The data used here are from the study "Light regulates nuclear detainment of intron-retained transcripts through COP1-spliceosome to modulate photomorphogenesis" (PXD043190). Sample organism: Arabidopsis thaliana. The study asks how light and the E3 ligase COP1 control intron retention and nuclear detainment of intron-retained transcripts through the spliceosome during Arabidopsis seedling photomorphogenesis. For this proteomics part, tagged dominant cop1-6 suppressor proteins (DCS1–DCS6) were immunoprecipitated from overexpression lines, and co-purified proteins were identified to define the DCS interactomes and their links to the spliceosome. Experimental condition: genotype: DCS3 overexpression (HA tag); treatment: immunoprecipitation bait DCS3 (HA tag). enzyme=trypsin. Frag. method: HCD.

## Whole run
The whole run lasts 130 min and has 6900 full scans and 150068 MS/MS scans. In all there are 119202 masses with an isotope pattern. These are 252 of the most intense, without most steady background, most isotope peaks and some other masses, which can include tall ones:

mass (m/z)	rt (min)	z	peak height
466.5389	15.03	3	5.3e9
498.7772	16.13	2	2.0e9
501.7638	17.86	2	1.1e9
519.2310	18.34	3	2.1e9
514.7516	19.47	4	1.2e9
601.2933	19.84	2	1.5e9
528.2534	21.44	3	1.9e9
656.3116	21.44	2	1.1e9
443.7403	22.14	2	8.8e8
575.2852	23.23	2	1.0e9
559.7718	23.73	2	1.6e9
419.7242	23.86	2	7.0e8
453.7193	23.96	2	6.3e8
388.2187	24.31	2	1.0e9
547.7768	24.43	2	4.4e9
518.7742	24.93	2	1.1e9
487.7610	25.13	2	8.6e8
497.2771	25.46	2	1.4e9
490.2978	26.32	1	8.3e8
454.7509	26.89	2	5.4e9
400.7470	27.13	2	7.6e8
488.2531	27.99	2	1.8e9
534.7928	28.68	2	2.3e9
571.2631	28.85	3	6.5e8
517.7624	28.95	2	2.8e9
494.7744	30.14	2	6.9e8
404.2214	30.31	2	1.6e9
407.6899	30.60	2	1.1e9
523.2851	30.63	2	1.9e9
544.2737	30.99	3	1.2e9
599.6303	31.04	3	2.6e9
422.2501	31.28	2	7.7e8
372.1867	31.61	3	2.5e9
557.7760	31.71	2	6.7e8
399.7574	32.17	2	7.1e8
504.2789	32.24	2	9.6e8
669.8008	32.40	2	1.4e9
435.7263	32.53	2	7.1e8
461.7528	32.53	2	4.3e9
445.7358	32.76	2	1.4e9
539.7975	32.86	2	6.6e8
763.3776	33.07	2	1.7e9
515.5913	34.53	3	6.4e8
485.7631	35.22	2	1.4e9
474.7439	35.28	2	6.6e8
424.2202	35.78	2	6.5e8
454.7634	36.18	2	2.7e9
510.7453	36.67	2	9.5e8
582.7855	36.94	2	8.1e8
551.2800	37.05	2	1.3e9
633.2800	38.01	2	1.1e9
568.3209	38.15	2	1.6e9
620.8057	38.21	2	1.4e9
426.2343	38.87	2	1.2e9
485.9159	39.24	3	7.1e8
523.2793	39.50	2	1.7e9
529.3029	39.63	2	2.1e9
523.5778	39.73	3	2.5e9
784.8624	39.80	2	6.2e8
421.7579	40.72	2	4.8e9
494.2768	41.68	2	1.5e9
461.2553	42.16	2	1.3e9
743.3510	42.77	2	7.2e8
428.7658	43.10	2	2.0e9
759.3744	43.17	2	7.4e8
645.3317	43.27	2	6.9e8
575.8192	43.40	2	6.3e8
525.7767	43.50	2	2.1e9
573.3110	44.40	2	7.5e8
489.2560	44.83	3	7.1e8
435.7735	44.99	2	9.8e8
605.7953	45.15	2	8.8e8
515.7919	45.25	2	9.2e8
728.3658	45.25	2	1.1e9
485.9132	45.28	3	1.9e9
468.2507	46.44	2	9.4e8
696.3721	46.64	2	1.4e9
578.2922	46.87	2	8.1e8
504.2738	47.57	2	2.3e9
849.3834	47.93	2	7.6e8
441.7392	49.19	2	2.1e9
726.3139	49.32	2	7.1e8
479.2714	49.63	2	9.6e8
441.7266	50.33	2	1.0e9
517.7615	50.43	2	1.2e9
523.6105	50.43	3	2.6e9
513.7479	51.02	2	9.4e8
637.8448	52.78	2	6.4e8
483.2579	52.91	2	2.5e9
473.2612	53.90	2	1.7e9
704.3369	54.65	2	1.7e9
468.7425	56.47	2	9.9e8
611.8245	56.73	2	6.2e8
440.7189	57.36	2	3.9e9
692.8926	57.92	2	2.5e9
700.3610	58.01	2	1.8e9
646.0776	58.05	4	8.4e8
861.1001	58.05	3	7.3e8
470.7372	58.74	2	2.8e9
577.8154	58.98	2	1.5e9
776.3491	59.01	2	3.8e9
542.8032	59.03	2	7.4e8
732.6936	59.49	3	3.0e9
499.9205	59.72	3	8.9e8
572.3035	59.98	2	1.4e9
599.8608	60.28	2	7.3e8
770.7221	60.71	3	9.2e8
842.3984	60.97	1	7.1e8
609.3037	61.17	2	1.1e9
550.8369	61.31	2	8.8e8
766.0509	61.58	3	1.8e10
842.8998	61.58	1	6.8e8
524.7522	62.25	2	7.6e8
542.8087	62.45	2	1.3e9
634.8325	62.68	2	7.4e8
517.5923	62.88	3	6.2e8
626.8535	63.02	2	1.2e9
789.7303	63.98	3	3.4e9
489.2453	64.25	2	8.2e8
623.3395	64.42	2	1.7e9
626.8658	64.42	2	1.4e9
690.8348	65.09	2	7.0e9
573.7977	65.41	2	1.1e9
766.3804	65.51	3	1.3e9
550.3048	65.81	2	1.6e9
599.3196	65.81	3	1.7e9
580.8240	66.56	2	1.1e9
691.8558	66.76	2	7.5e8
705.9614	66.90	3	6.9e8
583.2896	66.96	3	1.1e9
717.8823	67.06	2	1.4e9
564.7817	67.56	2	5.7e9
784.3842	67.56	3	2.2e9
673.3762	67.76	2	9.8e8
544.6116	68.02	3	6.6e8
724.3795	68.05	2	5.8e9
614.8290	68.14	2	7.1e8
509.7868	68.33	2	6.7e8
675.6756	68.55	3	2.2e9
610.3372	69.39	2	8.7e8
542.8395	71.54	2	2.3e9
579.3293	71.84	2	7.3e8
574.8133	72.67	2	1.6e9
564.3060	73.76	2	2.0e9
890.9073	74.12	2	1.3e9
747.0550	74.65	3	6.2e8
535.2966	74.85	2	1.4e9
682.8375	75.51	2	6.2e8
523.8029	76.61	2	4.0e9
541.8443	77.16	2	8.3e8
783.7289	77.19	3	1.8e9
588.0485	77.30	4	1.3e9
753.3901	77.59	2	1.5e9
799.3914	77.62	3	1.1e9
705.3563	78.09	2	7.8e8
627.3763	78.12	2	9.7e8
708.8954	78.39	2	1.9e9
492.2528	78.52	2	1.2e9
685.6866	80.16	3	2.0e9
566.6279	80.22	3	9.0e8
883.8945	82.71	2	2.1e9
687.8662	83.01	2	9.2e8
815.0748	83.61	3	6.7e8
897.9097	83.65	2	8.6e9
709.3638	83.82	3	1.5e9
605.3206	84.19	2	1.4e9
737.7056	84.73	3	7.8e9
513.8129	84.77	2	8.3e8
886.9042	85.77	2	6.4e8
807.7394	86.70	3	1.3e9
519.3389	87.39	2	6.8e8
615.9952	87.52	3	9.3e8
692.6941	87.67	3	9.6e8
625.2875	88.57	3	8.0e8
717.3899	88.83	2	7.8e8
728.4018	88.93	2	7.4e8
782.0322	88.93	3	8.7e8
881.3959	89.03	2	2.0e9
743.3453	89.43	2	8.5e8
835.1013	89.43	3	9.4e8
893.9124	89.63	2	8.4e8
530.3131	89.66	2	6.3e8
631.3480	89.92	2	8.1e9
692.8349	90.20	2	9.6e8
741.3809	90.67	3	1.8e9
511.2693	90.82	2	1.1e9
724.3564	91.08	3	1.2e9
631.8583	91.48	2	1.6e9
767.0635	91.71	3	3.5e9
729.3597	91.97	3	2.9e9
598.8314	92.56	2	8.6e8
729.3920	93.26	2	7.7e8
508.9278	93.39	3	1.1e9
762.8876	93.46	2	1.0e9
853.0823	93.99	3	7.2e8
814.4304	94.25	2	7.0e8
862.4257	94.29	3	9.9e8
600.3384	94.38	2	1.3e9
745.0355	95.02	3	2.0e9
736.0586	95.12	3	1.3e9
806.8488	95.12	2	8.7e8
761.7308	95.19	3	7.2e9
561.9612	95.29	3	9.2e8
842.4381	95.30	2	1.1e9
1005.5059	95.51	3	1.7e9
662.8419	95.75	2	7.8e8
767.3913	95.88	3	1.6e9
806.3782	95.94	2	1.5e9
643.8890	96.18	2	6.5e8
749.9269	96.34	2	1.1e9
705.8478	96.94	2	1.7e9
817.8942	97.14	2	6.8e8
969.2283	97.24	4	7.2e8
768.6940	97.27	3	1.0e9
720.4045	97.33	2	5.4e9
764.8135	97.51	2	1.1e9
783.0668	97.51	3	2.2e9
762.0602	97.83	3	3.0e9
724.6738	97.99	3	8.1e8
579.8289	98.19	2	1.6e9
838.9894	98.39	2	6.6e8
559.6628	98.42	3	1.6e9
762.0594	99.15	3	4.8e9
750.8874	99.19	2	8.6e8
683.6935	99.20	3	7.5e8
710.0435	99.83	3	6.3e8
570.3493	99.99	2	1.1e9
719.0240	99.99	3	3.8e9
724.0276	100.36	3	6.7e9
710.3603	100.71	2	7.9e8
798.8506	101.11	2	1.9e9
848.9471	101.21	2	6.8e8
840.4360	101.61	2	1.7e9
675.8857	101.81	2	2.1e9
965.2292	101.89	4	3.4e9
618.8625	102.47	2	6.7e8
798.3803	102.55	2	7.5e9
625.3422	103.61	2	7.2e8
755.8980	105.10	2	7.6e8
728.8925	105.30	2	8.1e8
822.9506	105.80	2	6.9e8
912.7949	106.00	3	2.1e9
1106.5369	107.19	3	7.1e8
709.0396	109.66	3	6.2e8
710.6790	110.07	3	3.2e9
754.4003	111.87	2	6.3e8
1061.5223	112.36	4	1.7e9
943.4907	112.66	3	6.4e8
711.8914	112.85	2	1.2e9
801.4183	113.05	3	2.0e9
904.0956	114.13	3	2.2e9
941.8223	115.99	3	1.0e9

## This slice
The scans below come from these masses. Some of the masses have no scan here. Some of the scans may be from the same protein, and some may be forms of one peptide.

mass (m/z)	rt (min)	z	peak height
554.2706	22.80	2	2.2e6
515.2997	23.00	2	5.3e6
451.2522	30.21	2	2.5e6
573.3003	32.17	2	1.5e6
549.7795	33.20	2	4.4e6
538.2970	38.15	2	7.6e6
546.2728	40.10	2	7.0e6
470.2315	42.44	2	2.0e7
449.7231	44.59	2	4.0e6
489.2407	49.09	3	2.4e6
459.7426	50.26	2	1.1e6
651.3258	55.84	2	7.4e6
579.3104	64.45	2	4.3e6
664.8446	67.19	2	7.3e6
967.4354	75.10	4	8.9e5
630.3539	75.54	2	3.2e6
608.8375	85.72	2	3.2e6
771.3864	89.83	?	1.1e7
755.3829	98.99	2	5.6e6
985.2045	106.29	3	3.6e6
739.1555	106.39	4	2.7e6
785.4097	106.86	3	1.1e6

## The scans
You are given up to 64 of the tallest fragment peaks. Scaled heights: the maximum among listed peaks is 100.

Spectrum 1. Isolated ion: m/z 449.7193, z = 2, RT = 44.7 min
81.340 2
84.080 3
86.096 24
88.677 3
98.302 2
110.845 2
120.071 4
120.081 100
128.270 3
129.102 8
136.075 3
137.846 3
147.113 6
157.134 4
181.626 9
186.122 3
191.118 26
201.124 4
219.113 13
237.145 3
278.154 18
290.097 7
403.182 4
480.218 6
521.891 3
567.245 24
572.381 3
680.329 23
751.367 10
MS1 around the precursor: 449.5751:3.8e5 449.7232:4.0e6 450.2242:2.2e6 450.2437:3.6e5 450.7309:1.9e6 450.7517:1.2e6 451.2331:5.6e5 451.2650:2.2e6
Labelled peaks: 147.113 (y1 +K); 278.154 (y2 +M); 480.218 (y4 +SD); 567.245 (y5 +S); 680.329 (y6 +I); 751.367 (y7 +A); 219.113 (b2 +FA); 129.102 (y1-H2O); 191.118 (a2); 201.124 (internal IS); 290.097 (internal SSD); 403.182 (internal ISSD); 84.080 (imm. K-NH3); 86.096 (imm. L/I); 120.081 (imm. F)
Match: FAISSDMK
Est. probability: 99%
Alternatives: none close
Source protein: Uncharacterized protein (C24_LOCUS11926, A0A5S9XAM8)

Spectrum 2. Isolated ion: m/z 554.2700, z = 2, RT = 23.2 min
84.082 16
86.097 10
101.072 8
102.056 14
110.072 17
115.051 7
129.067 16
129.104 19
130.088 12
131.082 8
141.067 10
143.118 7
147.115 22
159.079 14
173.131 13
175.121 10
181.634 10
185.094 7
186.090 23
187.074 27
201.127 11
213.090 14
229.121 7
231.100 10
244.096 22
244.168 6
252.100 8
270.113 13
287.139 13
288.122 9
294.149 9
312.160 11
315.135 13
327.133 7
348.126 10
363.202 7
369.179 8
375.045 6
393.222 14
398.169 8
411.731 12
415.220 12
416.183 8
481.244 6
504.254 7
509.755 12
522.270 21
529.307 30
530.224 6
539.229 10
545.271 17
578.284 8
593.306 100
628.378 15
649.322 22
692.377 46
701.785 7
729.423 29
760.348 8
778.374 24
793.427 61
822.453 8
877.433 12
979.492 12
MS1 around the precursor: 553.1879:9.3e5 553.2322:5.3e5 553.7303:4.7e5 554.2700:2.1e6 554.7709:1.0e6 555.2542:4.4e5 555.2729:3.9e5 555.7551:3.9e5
Labelled peaks: 147.115 (y1 +K); 393.222 (y3 +M(+15.99)V); 522.270 (y4 +E); 593.306 (y5 +A); 692.377 (y6 +V); 793.427 (y7 +T); 979.492 (y9 +GE); 129.067 (b2 +AG); 186.090 (b3 +G); 315.135 (b4 +E); 416.183 (b5 +T); 129.104 (y1-H2O); 130.088 (y1-NH3); 504.254 (y4-H2O); 529.307 (y5-CH4SO); 628.378 (y6-CH4SO); 729.423 (y7-CH4SO); 481.244 (y9-H2O 2+); 509.755 (y10-H2O 2+); 398.169 (b5-H2O); 101.072 (a2); 287.139 (a4); 545.271 (precursor-H2O 2+); 244.096 (internal GGE); 270.113 (internal GET-H2O); 288.122 (internal GET); 348.126 (internal AEM(+15.99)); 84.082 (imm. K-NH3); 102.056 (imm. E)
Match: AGGETVAEM(+15.99)VK
Est. probability: 99%
Alternatives: none close
Source protein: Bifunctional aspartate aminotransferase and glutamate/aspartate-prephenate aminotransferase (PAT, Q9SIE1)

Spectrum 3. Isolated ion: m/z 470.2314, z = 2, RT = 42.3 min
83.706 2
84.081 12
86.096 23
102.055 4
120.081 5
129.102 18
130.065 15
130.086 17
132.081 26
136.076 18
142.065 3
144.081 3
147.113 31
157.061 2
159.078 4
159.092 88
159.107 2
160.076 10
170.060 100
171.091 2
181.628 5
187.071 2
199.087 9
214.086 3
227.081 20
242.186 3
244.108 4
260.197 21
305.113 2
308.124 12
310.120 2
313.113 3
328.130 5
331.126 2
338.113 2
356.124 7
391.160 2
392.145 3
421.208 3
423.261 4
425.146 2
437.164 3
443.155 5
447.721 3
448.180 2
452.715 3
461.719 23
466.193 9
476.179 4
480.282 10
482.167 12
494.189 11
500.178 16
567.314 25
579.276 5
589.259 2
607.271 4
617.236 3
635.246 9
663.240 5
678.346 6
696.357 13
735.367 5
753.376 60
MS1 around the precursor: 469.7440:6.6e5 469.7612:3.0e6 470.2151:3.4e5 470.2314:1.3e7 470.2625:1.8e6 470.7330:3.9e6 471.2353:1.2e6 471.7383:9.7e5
Labelled peaks: 147.113 (y1 +K); 260.197 (y2 +I); 423.261 (y3 +Y); 480.282 (y4 +G); 567.314 (y5 +S); 696.357 (y6 +E); 753.376 (y7 +G); 244.108 (b2 +WG); 129.102 (y1-H2O); 130.086 (y1-NH3); 242.186 (y2-H2O); 678.346 (y6-H2O); 735.367 (y7-H2O); 461.719 (precursor-NH3 2+); 159.078 (internal GE-CO); 187.071 (internal GE); 308.124 (internal SGY); 331.126 (internal GESG); 421.208 (internal SGYI); 437.164 (internal ESGY); 84.081 (imm. K-NH3); 86.096 (imm. L/I); 102.055 (imm. E); 136.076 (imm. Y); 159.092 (imm. W)
Match: WGESGYIK
Est. probability: 99%
Alternatives: none close
Source protein: Probable cysteine protease RD21B (RD21B, Q9FMH8)

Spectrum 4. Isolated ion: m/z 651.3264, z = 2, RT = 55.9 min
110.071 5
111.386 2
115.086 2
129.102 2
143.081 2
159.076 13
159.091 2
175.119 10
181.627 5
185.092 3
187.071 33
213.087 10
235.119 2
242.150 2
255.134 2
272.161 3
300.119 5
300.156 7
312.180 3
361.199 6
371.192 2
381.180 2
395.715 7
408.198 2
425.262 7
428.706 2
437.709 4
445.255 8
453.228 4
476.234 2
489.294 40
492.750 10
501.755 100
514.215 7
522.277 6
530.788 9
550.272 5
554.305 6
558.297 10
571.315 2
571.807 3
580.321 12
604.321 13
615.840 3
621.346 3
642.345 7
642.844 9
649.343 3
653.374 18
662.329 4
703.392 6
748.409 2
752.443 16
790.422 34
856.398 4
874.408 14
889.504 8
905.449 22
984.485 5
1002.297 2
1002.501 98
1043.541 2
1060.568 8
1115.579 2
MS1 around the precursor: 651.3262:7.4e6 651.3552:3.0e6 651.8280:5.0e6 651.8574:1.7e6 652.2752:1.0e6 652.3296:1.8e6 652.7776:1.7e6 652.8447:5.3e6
Labelled peaks: 489.294 (y3 +WRK); 604.321 (y4 +D); 703.392 (y5 +V); 790.422 (y6 +S); 395.715 (y6 2+); 905.449 (y7 +D); 453.228 (y7 2+); 1002.501 (y8 +P); 501.755 (y8 2+); 1115.579 (y9 +L); 558.297 (y9 2+); 187.071 (b2 +DA); 300.156 (b3 +L); 129.102 (y1-H2O); 984.485 (y8-H2O); 492.750 (y8-H2O 2+); 159.076 (a2); 272.161 (a3); 185.092 (internal PD-CO); 213.087 (internal PD); 300.119 (internal PDS); 514.215 (internal PDSVD); 159.091 (imm. W)
Match: DALPDSVDWRK
Est. probability: 99%
Alternatives: none close
Source protein: Probable cysteine protease RD21B (RD21B, Q9FMH8)

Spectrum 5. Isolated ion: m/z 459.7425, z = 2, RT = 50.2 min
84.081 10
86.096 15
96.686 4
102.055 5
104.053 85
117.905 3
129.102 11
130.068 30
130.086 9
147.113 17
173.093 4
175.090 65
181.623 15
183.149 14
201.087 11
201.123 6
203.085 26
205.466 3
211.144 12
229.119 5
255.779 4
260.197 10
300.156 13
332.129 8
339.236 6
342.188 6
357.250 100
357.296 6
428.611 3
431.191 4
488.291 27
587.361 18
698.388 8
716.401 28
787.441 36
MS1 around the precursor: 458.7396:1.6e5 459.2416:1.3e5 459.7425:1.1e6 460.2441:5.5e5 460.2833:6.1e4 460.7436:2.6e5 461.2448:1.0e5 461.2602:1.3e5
Labelled peaks: 147.113 (y1 +K); 260.197 (y2 +L); 357.250 (y3 +P); 488.291 (y4 +M); 587.361 (y5 +V); 716.401 (y6 +E); 787.441 (y7 +A); 203.085 (b2 +MA); 332.129 (b3 +E); 431.191 (b4 +V); 129.102 (y1-H2O); 130.086 (y1-NH3); 339.236 (y3-H2O); 698.388 (y6-H2O); 175.090 (a2); 173.093 (internal AE-CO); 183.149 (internal PL-CO); 201.087 (internal AE); 201.123 (internal EV-CO); 211.144 (internal PL); 229.119 (internal EV); 300.156 (internal AEV); 342.188 (internal MPL); 84.081 (imm. K-NH3); 86.096 (imm. L/I); 102.055 (imm. E); 104.053 (imm. M)
Match: MAEVMPLK
Est. probability: 99%
Alternatives: none close
Source protein: RAP domain-containing protein, chloroplastic (RAP, Q8VZE7)

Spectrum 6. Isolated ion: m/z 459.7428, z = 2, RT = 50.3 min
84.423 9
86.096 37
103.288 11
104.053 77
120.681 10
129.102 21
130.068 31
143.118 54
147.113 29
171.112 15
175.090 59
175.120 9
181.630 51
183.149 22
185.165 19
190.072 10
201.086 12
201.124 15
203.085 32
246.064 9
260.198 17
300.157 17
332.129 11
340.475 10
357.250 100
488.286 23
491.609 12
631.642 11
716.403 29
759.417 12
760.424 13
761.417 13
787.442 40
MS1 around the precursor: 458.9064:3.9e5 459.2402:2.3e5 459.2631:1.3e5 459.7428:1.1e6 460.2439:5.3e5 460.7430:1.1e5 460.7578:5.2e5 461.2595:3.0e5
The same precursor as scan 5 and at about the same time. Shared peaks include that scan's b2, b3, y1, y2, y3, y4, y6 and y7.
Labelled peaks: 147.113 (y1 +K); 260.198 (y2 +L); 357.250 (y3 +P); 488.286 (y4 +M); 716.403 (y6 +EV); 787.442 (y7 +A); 203.085 (b2 +MA); 332.129 (b3 +E); 129.102 (y1-H2O); 175.090 (a2); 201.086 (internal AE); 300.157 (internal AEV); 86.096 (imm. L/I); 104.053 (imm. M)
Match: MAEVMPLK
Est. probability: 99%
Alternatives: none close
Source protein: RAP domain-containing protein, chloroplastic (RAP, Q8VZE7)

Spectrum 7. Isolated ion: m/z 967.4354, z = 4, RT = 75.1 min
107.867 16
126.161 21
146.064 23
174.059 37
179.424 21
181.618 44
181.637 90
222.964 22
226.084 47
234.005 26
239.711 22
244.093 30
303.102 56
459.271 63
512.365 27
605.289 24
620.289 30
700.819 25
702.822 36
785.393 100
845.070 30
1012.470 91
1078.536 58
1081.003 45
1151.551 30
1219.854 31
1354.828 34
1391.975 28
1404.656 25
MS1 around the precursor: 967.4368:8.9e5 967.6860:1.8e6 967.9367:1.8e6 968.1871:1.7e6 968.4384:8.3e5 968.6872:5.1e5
Labelled peaks: 459.271 (y4); 785.393 (y7 +PND); 1078.536 (y10 +GVH); 1404.656 (y13 +PND); 1012.470 (y19 2+); 1081.003 (y20 2+ +H); 845.070 (y24 3+); 174.059 (b1 +(+42.01)-M); 303.102 (b2 +E); 146.064 (a1); 226.084 (internal EN-H2O); 244.093 (internal EN)
Match: (+42.01)-MENPSSSETSEISSVVHPNDGVHPNDGVHPNDGVQR
Est. probability: 90%
Alternatives: none close
Source protein: Serine/threonine-protein phosphatase 4 regulatory subunit-like protein (PP4R2L, Q8VY58)

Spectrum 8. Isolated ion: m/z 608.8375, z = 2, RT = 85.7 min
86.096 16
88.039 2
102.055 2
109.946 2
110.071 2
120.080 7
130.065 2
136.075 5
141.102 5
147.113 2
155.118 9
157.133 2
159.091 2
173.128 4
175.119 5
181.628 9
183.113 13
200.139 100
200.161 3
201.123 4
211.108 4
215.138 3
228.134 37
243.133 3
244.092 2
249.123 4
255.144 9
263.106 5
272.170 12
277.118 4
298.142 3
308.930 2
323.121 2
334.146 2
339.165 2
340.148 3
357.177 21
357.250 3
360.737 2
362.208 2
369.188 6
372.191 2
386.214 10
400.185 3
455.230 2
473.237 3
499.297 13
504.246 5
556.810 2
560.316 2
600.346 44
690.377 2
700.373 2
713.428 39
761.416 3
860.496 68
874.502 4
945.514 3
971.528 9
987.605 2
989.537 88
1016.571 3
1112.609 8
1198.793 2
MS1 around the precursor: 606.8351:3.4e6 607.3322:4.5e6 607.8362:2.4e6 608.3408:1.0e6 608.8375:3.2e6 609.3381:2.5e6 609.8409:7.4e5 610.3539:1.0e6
Labelled peaks: 175.119 (y1 +R); 272.170 (y2 +P); 386.214 (y3 +N); 499.297 (y4 +I); 600.346 (y5 +T); 713.428 (y6 +L); 860.496 (y7 +F); 989.537 (y8 +E); 228.134 (b2 +NI); 357.177 (b3 +E); 504.246 (b4 +F); 945.514 (b8); 255.144 (y2-NH3); 369.188 (y3-NH3); 971.528 (y8-H2O); 211.108 (b2-NH3); 339.165 (b3-H2O); 340.148 (b3-NH3); 700.373 (b6-H2O); 200.139 (a2); 215.138 (internal LT); 243.133 (internal IE); 249.123 (internal EF-CO); 277.118 (internal EF); 362.208 (internal FLT); 86.096 (imm. L/I); 102.055 (imm. E); 120.080 (imm. F)
Match: NIEFLTINPR
Est. probability: 99%
Alternatives: none close
Source protein: Probable inactive ATP-dependent zinc metalloprotease FTSHI 2, chloroplastic (FTSHI2, A8MPR5)

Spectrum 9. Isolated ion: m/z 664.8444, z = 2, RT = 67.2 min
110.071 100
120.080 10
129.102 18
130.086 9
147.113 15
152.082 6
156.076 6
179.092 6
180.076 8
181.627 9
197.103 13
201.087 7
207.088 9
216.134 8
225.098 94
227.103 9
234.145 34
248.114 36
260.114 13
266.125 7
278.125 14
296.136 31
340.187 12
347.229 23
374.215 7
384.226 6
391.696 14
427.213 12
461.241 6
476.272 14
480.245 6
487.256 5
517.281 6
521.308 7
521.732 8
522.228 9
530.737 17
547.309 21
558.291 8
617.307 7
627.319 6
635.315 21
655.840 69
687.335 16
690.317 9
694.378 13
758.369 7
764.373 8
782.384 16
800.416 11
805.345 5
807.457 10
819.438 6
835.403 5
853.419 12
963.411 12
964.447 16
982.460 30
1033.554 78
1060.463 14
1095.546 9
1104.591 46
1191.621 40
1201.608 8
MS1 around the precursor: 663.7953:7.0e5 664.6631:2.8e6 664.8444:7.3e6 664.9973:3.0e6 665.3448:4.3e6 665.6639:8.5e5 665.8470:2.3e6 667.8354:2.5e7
Labelled peaks: 147.113 (y1 +K); 234.145 (y2 +S); 347.229 (y3 +L); 476.272 (y4 +E); 547.309 (y5 +A); 694.378 (y6 +F); 807.457 (y7 +L); 1033.554 (y9 +PE); 517.281 (y9 2+); 1104.591 (y10 +A); 1191.621 (y11 +S); 225.098 (b2 +HS); 296.136 (b3 +A); 522.228 (b5 +PE); 635.315 (b6 +L); 782.384 (b7 +F); 391.696 (b7 2+); 853.419 (b8 +A); 427.213 (b8 2+); 982.460 (b9 +E); 1095.546 (b10 +L); 129.102 (y1-H2O); 130.086 (y1-NH3); 216.134 (y2-H2O); 207.088 (b2-H2O); 278.125 (b3-H2O); 617.307 (b6-H2O); 764.373 (b7-H2O); 835.403 (b8-H2O); 964.447 (b9-H2O); 197.103 (a2); 655.840 (precursor-H2O 2+); 201.087 (internal AE); 227.103 (internal PE); 340.187 (internal PEL); 461.241 (internal ELFA); 487.256 (internal PELF); 558.291 (internal PELFA); 687.335 (internal PELFAE); 110.071 (imm. H); 120.080 (imm. F)
Match: HSAPELFAELSK
Est. probability: 99%
Alternatives: none close
Source protein: RAP domain-containing protein, chloroplastic (RAP, Q8VZE7)
Further peaks fit a co-eluting peptide: VGGPPLPSGGLPGTDNSDQAR [z=3] - 374.215 (y3); 521.308 (b6); 690.317 (y6); 805.345 (y7); 819.438 (b10); 963.411 (y9); 1060.463 (y10)

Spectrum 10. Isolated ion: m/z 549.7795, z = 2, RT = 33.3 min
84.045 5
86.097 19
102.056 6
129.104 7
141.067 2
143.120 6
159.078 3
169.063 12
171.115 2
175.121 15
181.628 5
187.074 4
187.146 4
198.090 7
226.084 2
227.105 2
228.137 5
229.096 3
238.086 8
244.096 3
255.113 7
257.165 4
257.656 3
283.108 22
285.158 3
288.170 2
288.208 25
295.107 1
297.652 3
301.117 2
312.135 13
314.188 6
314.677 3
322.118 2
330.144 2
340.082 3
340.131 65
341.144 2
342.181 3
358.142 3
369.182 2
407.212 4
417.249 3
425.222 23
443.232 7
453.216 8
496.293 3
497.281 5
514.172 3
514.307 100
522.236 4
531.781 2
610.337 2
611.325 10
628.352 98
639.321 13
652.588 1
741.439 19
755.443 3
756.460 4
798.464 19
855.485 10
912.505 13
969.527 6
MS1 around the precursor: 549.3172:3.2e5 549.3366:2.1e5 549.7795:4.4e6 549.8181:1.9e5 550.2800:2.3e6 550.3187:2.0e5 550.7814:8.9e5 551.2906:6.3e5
Labelled peaks: 175.121 (y1 +R); 288.208 (y2 +I); 417.249 (y3 +E); 514.307 (y4 +P); 628.352 (y5 +N); 314.677 (y5 2+); 741.439 (y6 +I); 798.464 (y7 +G); 855.485 (y8 +G); 912.505 (y9 +G); 969.527 (y10 +G); 187.074 (b2 +EG); 244.096 (b3 +G); 301.117 (b4 +G); 358.142 (b5 +G); 496.293 (y4-H2O); 497.281 (y4-NH3); 610.337 (y5-H2O); 611.325 (y5-NH3); 169.063 (b2-H2O); 226.084 (b3-H2O); 283.108 (b4-H2O); 340.131 (b5-H2O); 453.216 (b6-H2O); 102.056 (a1); 159.078 (a2); 330.144 (a5); 143.120 (internal GI-CO); 171.115 (internal GI); 227.105 (internal PE); 228.137 (internal IN); 229.096 (internal GGGG); 285.158 (internal GIN); 342.181 (internal GGIN); 84.045 (imm. E-H2O); 86.097 (imm. L/I)
Match: EGGGGINPEIR
Est. probability: 99%
Alternatives: none close
Source protein: CDGSH iron-sulfur domain-containing protein NEET (NEET, Q9FLI7)

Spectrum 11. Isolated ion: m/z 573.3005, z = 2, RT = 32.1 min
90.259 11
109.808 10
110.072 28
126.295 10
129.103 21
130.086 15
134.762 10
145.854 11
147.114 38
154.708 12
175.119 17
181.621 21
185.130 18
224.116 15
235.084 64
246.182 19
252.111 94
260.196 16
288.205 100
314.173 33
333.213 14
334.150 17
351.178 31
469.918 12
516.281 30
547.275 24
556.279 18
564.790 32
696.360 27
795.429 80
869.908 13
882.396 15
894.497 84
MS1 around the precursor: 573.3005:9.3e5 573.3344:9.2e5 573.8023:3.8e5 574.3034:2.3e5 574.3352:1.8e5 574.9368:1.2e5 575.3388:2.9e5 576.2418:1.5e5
Labelled peaks: 147.114 (y1 +K); 246.182 (y2 +V); 333.213 (y3 +S); 696.360 (y6 +ESF); 795.429 (y7 +V); 894.497 (y8 +V); 516.281 (y9 2+ +H); 252.111 (b2 +NH); 351.178 (b3 +V); 129.103 (y1-H2O); 130.086 (y1-NH3); 235.084 (b2-NH3); 334.150 (b3-NH3); 224.116 (a2); 564.790 (precursor-NH3 2+); 110.072 (imm. H)
Match: NHVVESFSVK
Est. probability: 99%
Alternatives: none close
Source protein: GDP-Man:Man(1)GlcNAc(2)-PP-Dol alpha-1,3-mannosyltransferase (AN1_LOCUS6924, A0A654EQE2)

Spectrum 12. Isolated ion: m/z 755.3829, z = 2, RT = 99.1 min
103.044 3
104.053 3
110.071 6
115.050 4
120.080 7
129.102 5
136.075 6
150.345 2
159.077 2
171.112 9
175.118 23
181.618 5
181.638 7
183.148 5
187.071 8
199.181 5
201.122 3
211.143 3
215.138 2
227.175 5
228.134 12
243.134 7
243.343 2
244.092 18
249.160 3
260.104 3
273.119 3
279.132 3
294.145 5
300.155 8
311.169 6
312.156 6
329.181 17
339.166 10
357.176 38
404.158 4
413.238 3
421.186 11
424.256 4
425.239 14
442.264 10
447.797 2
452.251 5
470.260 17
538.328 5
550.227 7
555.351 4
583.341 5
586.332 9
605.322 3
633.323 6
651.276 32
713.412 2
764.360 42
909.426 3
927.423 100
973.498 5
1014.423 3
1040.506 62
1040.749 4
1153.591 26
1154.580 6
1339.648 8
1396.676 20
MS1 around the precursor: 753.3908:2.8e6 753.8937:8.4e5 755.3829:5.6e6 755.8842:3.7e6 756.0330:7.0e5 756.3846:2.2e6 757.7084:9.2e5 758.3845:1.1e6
Labelled peaks: 175.118 (y1 +R); 421.186 (y3 +MD); 550.227 (y4 +E); 651.276 (y5 +T); 764.360 (y6 +L); 927.423 (y7 +Y); 1040.506 (y8 +L); 1153.591 (y9 +L); 1339.648 (y11 +GE); 1396.676 (y12 +G); 171.112 (b2 +IG); 228.134 (b3 +G); 357.176 (b4 +E); 470.260 (b5 +L); 583.341 (b6 +L); 273.119 (y2-NH3); 404.158 (y3-NH3); 339.166 (b4-H2O); 452.251 (b5-H2O); 329.181 (a4); 442.264 (a5); 555.351 (a6); 115.050 (internal GG); 159.077 (internal GE-CO); 187.071 (internal GE); 199.181 (internal LL-CO); 215.138 (internal LT); 227.175 (internal LL); 243.134 (internal EL); 244.092 (internal GGE); 300.155 (internal GEL); 413.238 (internal GELL); 104.053 (imm. M); 136.075 (imm. Y)
Match: IGGELLYLTEMDR
Est. probability: 99%
Alternatives: none close
Source protein: RAP domain-containing protein, chloroplastic (RAP, Q8VZE7)

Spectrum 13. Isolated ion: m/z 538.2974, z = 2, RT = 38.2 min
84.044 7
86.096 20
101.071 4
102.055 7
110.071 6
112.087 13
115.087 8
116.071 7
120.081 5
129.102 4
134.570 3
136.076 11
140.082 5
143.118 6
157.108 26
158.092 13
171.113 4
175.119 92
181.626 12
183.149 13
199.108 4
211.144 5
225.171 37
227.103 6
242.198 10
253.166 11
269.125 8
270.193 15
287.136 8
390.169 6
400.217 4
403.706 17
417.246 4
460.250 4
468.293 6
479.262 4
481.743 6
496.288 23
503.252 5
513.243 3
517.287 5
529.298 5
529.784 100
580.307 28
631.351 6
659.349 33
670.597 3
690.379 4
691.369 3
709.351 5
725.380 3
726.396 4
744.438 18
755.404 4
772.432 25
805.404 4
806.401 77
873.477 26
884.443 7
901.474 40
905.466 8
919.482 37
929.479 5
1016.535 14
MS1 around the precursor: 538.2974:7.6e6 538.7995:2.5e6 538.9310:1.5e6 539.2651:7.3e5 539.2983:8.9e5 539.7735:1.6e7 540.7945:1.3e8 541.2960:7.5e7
Labelled peaks: 175.119 (y1 +R); 417.246 (y3 +LE); 580.307 (y4 +Y); 709.351 (y5 +E); 806.401 (y6 +P); 403.706 (y6 2+); 919.482 (y7 +L); 460.250 (y7 2+); 270.193 (b2 +RL); 496.288 (b4 +PE); 659.349 (b5 +Y); 772.432 (b6 +L); 901.474 (b7 +E); 157.108 (y1-H2O); 158.092 (y1-NH3); 287.136 (y2-NH3); 400.217 (y3-NH3); 253.166 (b2-NH3); 479.262 (b4-NH3); 755.404 (b6-NH3); 884.443 (b7-NH3); 242.198 (a2); 468.293 (a4); 631.351 (a5); 744.438 (a6); 873.477 (a7); 529.298 (precursor-H2O 2+); 529.784 (precursor-NH3 2+); 183.149 (internal LP-CO); 199.108 (internal PE-CO); 211.144 (internal LP); 227.103 (internal PE); 503.252 (internal LPEY); 84.044 (imm. E-H2O); 86.096 (imm. L/I); 102.055 (imm. E); 112.087 (imm. R-NH3); 136.076 (imm. Y)
Match: RLPEYLER
Est. probability: 99%
Alternatives: none close
Source protein: Probable inactive ATP-dependent zinc metalloprotease FTSHI 2, chloroplastic (FTSHI2, A8MPR5)

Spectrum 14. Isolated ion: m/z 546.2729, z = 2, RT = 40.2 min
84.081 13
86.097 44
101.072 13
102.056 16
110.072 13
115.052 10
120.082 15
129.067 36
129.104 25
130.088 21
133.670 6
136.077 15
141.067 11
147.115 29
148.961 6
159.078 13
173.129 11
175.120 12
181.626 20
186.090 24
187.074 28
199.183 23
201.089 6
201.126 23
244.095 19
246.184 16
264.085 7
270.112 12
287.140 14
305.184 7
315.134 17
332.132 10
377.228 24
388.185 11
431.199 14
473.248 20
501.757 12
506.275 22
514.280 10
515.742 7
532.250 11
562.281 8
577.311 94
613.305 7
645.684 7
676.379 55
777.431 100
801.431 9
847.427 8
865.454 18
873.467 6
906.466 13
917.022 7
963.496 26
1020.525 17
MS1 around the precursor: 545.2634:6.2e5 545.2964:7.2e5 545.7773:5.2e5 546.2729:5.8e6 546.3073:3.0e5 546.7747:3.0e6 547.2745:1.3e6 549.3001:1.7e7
Against scan 2, this peptide measures about 15.99 Da lighter. The peaks in common include scan 2's b2, b3, b4 and y1. Shifted by that mass: that scan's y3 to 377.228, y4 to 506.275, y5 to 577.311, y6 to 676.379, y7 to 777.431.
Labelled peaks: 147.115 (y1 +K); 246.184 (y2 +V); 377.228 (y3 +M); 506.275 (y4 +E); 577.311 (y5 +A); 676.379 (y6 +V); 777.431 (y7 +T); 906.466 (y8 +E); 963.496 (y9 +G); 1020.525 (y10 +G); 129.067 (b2 +AG); 186.090 (b3 +G); 315.134 (b4 +E); 129.104 (y1-H2O); 130.088 (y1-NH3); 473.248 (y9-H2O 2+); 501.757 (y10-H2O 2+); 101.072 (a2); 287.140 (a4); 115.052 (internal GG); 159.078 (internal GE-CO); 173.129 (internal TV-CO); 187.074 (internal GE); 201.089 (internal AE); 201.126 (internal TV); 244.095 (internal GGE); 332.132 (internal AEM); 431.199 (internal VAEM); 84.081 (imm. K-NH3); 102.056 (imm. E)
Match: AGGETVAEMVK
Est. probability: 99%
Alternatives: none close
Source protein: Bifunctional aspartate aminotransferase and glutamate/aspartate-prephenate aminotransferase (PAT, Q9SIE1)

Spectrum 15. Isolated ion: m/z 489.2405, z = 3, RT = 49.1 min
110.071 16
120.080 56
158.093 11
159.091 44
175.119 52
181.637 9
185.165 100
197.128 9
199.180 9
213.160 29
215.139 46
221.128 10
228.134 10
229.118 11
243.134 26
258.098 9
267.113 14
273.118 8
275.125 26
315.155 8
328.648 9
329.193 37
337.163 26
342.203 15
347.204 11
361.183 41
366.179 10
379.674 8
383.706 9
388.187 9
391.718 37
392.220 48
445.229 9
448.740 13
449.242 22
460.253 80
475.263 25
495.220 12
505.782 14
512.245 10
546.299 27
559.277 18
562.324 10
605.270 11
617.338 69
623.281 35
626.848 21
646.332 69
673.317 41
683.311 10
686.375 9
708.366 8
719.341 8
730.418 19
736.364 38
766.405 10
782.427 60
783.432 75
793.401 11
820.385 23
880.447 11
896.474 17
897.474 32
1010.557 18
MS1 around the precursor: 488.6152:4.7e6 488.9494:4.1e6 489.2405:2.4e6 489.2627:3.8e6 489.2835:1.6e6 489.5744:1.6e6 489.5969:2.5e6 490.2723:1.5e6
Labelled peaks: 175.119 (y1 +R); 361.183 (y3 +AD); 460.253 (y4 +V); 646.332 (y5 +W); 793.401 (y6 +F); 275.125 (b2 +HH); 445.229 (b4 +GL); 559.277 (b5 +N); 673.317 (b6 +N); 337.163 (b6 2+); 820.385 (b7 +F); 158.093 (y1-NH3); 273.118 (y2-NH3); 315.155 (y5-NH3 2+); 328.648 (b6-NH3 2+); 495.220 (b8-NH3 2+); 110.071 (imm. H); 120.080 (imm. F); 159.091 (imm. W)
Match: HHGLNNFWVADR
Est. probability: 99%
Alternatives: none close
Source protein: Probable inactive ATP-dependent zinc metalloprotease FTSHI 2, chloroplastic (FTSHI2, A8MPR5)
Further peaks fit a co-eluting peptide: LVEILNPNNKPGR [z=3] - 213.160 (b2); 329.193 (y3); 342.203 (b3); 782.427 (y7); 896.474 (y8)

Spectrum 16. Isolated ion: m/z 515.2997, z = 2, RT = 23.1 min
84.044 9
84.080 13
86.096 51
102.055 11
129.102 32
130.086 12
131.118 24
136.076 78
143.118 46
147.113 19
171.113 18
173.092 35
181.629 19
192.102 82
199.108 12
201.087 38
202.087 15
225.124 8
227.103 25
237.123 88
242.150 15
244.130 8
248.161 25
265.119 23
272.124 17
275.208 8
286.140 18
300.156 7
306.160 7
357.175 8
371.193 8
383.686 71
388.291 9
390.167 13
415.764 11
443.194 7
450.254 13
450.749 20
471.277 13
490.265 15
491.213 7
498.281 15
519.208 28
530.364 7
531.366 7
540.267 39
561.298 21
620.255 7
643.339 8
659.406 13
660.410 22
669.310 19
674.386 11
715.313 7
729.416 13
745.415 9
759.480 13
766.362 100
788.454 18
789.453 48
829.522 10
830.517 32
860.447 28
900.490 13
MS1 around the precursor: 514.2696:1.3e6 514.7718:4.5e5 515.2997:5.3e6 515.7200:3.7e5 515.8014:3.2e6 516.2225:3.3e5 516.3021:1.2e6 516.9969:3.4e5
Labelled peaks: 147.113 (y1 +K); 275.208 (y2 +K); 388.291 (y3 +L); 530.364 (y5 +AA); 659.406 (y6 +E); 829.522 (y8 +AV); 201.087 (b2 +AE); 272.124 (b3 +A); 371.193 (b4 +V); 129.102 (y1-H2O); 130.086 (y1-NH3); 173.092 (a2); 244.130 (a3); 84.044 (imm. E-H2O); 84.080 (imm. K-NH3); 86.096 (imm. L/I); 102.055 (imm. E)
Match: AEAVEAALKK
Est. probability: 99%
Alternatives: none close
Source protein: 6-phosphogluconolactonase 3, chloroplastic (PGL3, Q84WW2)

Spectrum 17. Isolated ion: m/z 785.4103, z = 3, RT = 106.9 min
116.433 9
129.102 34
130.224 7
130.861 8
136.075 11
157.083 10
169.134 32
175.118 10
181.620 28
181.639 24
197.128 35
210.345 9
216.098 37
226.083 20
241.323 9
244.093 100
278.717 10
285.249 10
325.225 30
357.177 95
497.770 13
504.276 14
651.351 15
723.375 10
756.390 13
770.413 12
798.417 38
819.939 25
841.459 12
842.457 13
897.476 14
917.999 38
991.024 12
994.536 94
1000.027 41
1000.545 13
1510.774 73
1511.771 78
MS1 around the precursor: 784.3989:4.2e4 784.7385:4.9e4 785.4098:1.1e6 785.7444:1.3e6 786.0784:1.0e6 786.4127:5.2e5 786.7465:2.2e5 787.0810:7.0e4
Labelled peaks: 175.118 (y1 +R); 504.276 (y4 +SLE); 651.351 (y5 +F); 798.417 (y6 +F); 897.476 (y7 +V); 994.536 (y8 +P); 497.770 (y8 2+); 1510.774 (y13); 819.939 (y14 2+ +K); 917.999 (y16 2+ +PV); 244.093 (b2 +NE); 357.177 (b3 +L); 991.024 (y17-NH3 2+); 226.083 (b2-H2O); 216.098 (a2); 169.134 (internal PV-CO); 197.128 (internal PV); 325.225 (internal PVK); 136.075 (imm. Y); 1511.771 (y13 13C)
Match: NELYPVKPSFNAPVFFSLER
Est. probability: 99%
Alternatives: none close
Source protein: Nudix hydrolase 20, chloroplastic (NUDT20, Q8VXZ0)

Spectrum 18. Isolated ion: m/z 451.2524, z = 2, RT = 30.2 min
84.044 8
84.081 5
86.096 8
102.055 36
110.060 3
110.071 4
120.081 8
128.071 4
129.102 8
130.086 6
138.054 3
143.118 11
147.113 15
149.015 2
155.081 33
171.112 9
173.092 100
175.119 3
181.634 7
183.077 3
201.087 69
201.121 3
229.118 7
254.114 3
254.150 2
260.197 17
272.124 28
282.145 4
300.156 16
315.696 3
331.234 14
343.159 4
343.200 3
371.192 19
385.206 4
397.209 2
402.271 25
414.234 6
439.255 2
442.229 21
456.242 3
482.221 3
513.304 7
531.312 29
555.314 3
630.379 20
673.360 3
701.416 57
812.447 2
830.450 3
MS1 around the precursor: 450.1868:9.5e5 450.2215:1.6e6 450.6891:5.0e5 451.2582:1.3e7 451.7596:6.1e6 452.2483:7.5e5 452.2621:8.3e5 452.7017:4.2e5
Relative to scan 16, this peptide measures about 128.09 Da lighter. Recurring here: that scan's b2, b3, b4 and y1. Moved by the same mass: scan 16's y3 to 260.197 (y2 here), y5 to 402.271 (y4 here), y6 to 531.312 (y5 here), y8 to 701.416 (y7 here).
Labelled peaks: 147.113 (y1 +K); 260.197 (y2 +L); 331.234 (y3 +A); 402.271 (y4 +A); 531.312 (y5 +E); 630.379 (y6 +V); 315.696 (y6 2+); 701.416 (y7 +A); 201.087 (b2 +AE); 272.124 (b3 +A); 371.192 (b4 +V); 129.102 (y1-H2O); 130.086 (y1-NH3); 513.304 (y5-H2O); 812.447 (y8-H2O); 183.077 (b2-H2O); 254.114 (b3-H2O); 482.221 (b5-H2O); 173.092 (a2); 343.200 (a4); 143.118 (internal AV-CO); 171.112 (internal AV); 229.118 (internal VE); 282.145 (internal EAV-H2O); 300.156 (internal EAV); 385.206 (internal EAAL); 84.044 (imm. E-H2O); 84.081 (imm. K-NH3); 86.096 (imm. L/I); 102.055 (imm. E)
Match: AEAVEAALK
Est. probability: 99%
Alternatives: none close
Source protein: 6-phosphogluconolactonase 3, chloroplastic (PGL3, Q84WW2)

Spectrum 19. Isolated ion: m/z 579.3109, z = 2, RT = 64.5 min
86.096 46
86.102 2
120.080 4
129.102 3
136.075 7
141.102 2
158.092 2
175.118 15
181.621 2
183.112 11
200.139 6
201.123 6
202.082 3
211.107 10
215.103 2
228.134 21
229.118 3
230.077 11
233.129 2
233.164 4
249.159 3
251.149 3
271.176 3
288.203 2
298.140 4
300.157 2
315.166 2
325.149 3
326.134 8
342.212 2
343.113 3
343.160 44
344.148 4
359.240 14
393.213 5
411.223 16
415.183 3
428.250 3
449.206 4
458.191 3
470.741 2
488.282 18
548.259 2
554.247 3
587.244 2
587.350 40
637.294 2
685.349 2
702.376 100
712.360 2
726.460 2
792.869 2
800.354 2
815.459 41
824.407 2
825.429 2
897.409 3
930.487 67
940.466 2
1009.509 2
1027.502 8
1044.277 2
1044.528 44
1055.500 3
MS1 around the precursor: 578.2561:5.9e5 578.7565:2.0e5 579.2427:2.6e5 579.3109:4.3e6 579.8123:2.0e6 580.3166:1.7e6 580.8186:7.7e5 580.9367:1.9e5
Labelled peaks: 175.118 (y1 +R); 288.203 (y2 +L); 359.240 (y3 +A); 488.282 (y4 +E); 587.350 (y5 +V); 702.376 (y6 +D); 815.459 (y7 +I); 930.487 (y8 +D); 1044.528 (y9 +N); 228.134 (b2 +IN); 343.160 (b3 +D); 158.092 (y1-NH3); 271.176 (y2-NH3); 342.212 (y3-NH3); 685.349 (y6-NH3); 1027.502 (y9-NH3); 211.107 (b2-NH3); 325.149 (b3-H2O); 326.134 (b3-NH3); 554.247 (b5-NH3); 200.139 (a2); 315.166 (a3); 201.123 (internal DI-CO); 202.082 (internal ND-CO); 215.103 (internal DV); 229.118 (internal DI); 230.077 (internal ND); 300.157 (internal VEA); 415.183 (internal DVEA); 458.191 (internal NDID); 86.096 (imm. L/I)
Match: INDIDVEALR
Est. probability: 99%
Alternatives: none close
Source protein: Probable inactive ATP-dependent zinc metalloprotease FTSHI 2, chloroplastic (FTSHI2, A8MPR5)

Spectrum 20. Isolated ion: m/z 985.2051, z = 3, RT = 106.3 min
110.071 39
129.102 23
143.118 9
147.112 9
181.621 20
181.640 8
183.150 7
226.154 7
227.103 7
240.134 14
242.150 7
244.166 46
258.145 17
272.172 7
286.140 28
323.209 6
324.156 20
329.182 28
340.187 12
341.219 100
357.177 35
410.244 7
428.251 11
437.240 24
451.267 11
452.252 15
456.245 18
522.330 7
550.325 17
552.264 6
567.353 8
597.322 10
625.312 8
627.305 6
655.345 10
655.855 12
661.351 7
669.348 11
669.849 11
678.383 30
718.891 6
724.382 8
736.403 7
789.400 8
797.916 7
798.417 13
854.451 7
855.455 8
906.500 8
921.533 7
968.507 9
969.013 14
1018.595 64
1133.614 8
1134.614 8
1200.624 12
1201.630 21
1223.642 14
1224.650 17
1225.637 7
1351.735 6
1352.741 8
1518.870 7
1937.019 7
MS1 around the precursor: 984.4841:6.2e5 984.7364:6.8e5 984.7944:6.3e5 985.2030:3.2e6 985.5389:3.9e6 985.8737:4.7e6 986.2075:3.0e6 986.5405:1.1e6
Labelled peaks: 147.112 (y1 +K); 244.166 (y2 +P); 341.219 (y3 +P); 921.533 (y8); 1018.595 (y9 +P); 1133.614 (y10 +D); 286.140 (b3 +N(+0.98)GI); 357.177 (b4 +A); 456.245 (b5 +V); 1200.624 (b11); 669.348 (b12 2+ +H); 797.916 (b15 2+ +VTG); 854.451 (b16 2+ +L); 968.507 (b18 2+ +LD); 129.102 (y1-H2O); 226.154 (y2-H2O); 323.209 (y3-H2O); 451.267 (y4-H2O); 452.252 (y4-NH3); 906.500 (b9-NH3); 789.400 (b15-NH3 2+); 258.145 (a3); 329.182 (a4); 428.251 (a5); 227.103 (internal PE); 242.150 (internal IQ); 324.156 (internal PPE); 340.187 (internal PEL); 437.240 (internal PPEL); 550.325 (internal PPELI); 625.312 (internal PIYNH); 678.383 (internal PPELIQ); 724.382 (internal PIYNHV); 110.071 (imm. H); 669.849 (b12 2+ 13C); 798.417 (b15 2+ 13C); 969.013 (b18 2+ 13C); 1134.614 (y10 13C)
Match: N(+0.98)GIAVEKPIYNHVTGLLDPPELIQPPK
Est. probability: 98%
Alternatives: none close
Source protein: Phosphoribulokinase, chloroplastic (At1g32060, P25697)

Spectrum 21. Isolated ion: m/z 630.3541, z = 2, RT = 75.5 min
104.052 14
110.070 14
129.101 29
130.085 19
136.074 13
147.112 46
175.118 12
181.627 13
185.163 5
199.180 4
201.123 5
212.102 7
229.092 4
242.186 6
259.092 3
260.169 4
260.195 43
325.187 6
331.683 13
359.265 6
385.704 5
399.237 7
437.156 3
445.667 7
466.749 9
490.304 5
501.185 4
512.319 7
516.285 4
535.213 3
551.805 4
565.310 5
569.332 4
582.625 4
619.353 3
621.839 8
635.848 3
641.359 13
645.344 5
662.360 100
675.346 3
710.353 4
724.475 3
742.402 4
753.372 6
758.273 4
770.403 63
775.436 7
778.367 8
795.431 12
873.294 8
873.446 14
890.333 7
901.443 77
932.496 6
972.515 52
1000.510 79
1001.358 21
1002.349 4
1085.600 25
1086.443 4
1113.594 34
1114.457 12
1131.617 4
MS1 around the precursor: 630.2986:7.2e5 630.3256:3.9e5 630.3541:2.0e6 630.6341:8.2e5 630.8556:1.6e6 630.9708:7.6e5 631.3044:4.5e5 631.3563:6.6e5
Labelled peaks: 147.112 (y1 +K); 260.195 (y2 +L); 359.265 (y3 +V); 490.304 (y4 +M); 619.353 (y5 +E); 399.237 (b3 +RLE); 512.319 (b4 +L); 641.359 (b5 +E); 770.403 (b6 +E); 385.704 (b6 2+); 901.443 (b7 +M); 1000.510 (b8 +V); 1113.594 (b9 +L); 129.101 (y1-H2O); 130.085 (y1-NH3); 242.186 (y2-H2O); 753.372 (b6-NH3); 742.402 (a6); 873.446 (a7); 972.515 (a8); 1085.600 (a9); 621.839 (precursor-NH3 2+); 259.092 (internal EE); 104.052 (imm. M)
Match: RLELEEMVLK
Est. probability: 99%
Alternatives: none close
Source protein: Probable inactive ATP-dependent zinc metalloprotease FTSHI 2, chloroplastic (FTSHI2, A8MPR5)
Further peaks fit a co-eluting peptide: SGMSHEEDQLIPNLYR [z=3] - 175.118 (y1); 565.310 (y4); 662.360 (y5); 758.273 (b7); 1001.358 (b9); 1131.617 (y9)

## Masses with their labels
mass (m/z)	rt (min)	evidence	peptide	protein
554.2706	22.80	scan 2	AGGETVAEM(+15.99)VK	PAT
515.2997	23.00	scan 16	AEAVEAALKK	PGL3
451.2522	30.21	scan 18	AEAVEAALK	PGL3
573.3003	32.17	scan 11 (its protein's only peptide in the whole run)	NHVVESFSVK	GDP-Man:Man(1)GlcNAc(2)-PP-Dol alpha-1,3-mannosyltransferase (A0A654EQE2) (rests on one peptide)
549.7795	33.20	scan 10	EGGGGINPEIR	NEET
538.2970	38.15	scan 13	RLPEYLER	FTSHI2
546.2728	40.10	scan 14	AGGETVAEMVK	PAT
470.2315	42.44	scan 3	WGESGYIK	RD21B
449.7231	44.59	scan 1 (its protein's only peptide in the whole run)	FAISSDMK	Uncharacterized protein (A0A5S9XAM8) (rests on one peptide)
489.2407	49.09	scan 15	HHGLNNFWVADR	FTSHI2
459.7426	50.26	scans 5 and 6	MAEVMPLK	RAP
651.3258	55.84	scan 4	DALPDSVDWRK	RD21B
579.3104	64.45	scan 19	INDIDVEALR	FTSHI2
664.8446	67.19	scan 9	HSAPELFAELSK	RAP
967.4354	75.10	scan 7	(+42.01)-MENPSSSETSEISSVVHPNDGVHPNDGVHPNDGVQR	PP4R2L
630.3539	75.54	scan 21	RLELEEMVLK	FTSHI2
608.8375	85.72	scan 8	NIEFLTINPR	FTSHI2
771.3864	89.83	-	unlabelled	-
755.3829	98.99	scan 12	IGGELLYLTEMDR	RAP
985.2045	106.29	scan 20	N(+0.98)GIAVEKPIYNHVTGLLDPPELIQPPK	At1g32060
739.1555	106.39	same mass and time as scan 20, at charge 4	N(+0.98)GIAVEKPIYNHVTGLLDPPELIQPPK	At1g32060
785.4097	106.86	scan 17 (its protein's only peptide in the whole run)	NELYPVKPSFNAPVFFSLER	NUDT20 (rests on one peptide)

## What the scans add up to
- Scans 3 and 4: 2 peptides of Probable cysteine protease RD21B (RD21B, Q9FMH8). These scans cover residues 136-146 and 324-331 of its 463 residues.
- Scans 5, 6, 9 and 12: 3 peptides of RAP domain-containing protein, chloroplastic (RAP, Q8VZE7). These scans cover residues 155-162, 349-361 and 390-401 of its 671 residues.
- Scans 8, 13, 15, 19 and 21: 5 peptides of Probable inactive ATP-dependent zinc metalloprotease FTSHI 2, chloroplastic (FTSHI2, A8MPR5). These scans cover residues 396-403, 687-696, 773-794 and 857-866 of its 876 residues.
- Scans 16 and 18: 2 peptides of 6-phosphogluconolactonase 3, chloroplastic (PGL3, Q84WW2). These scans cover residues 288-297 of its 325 residues.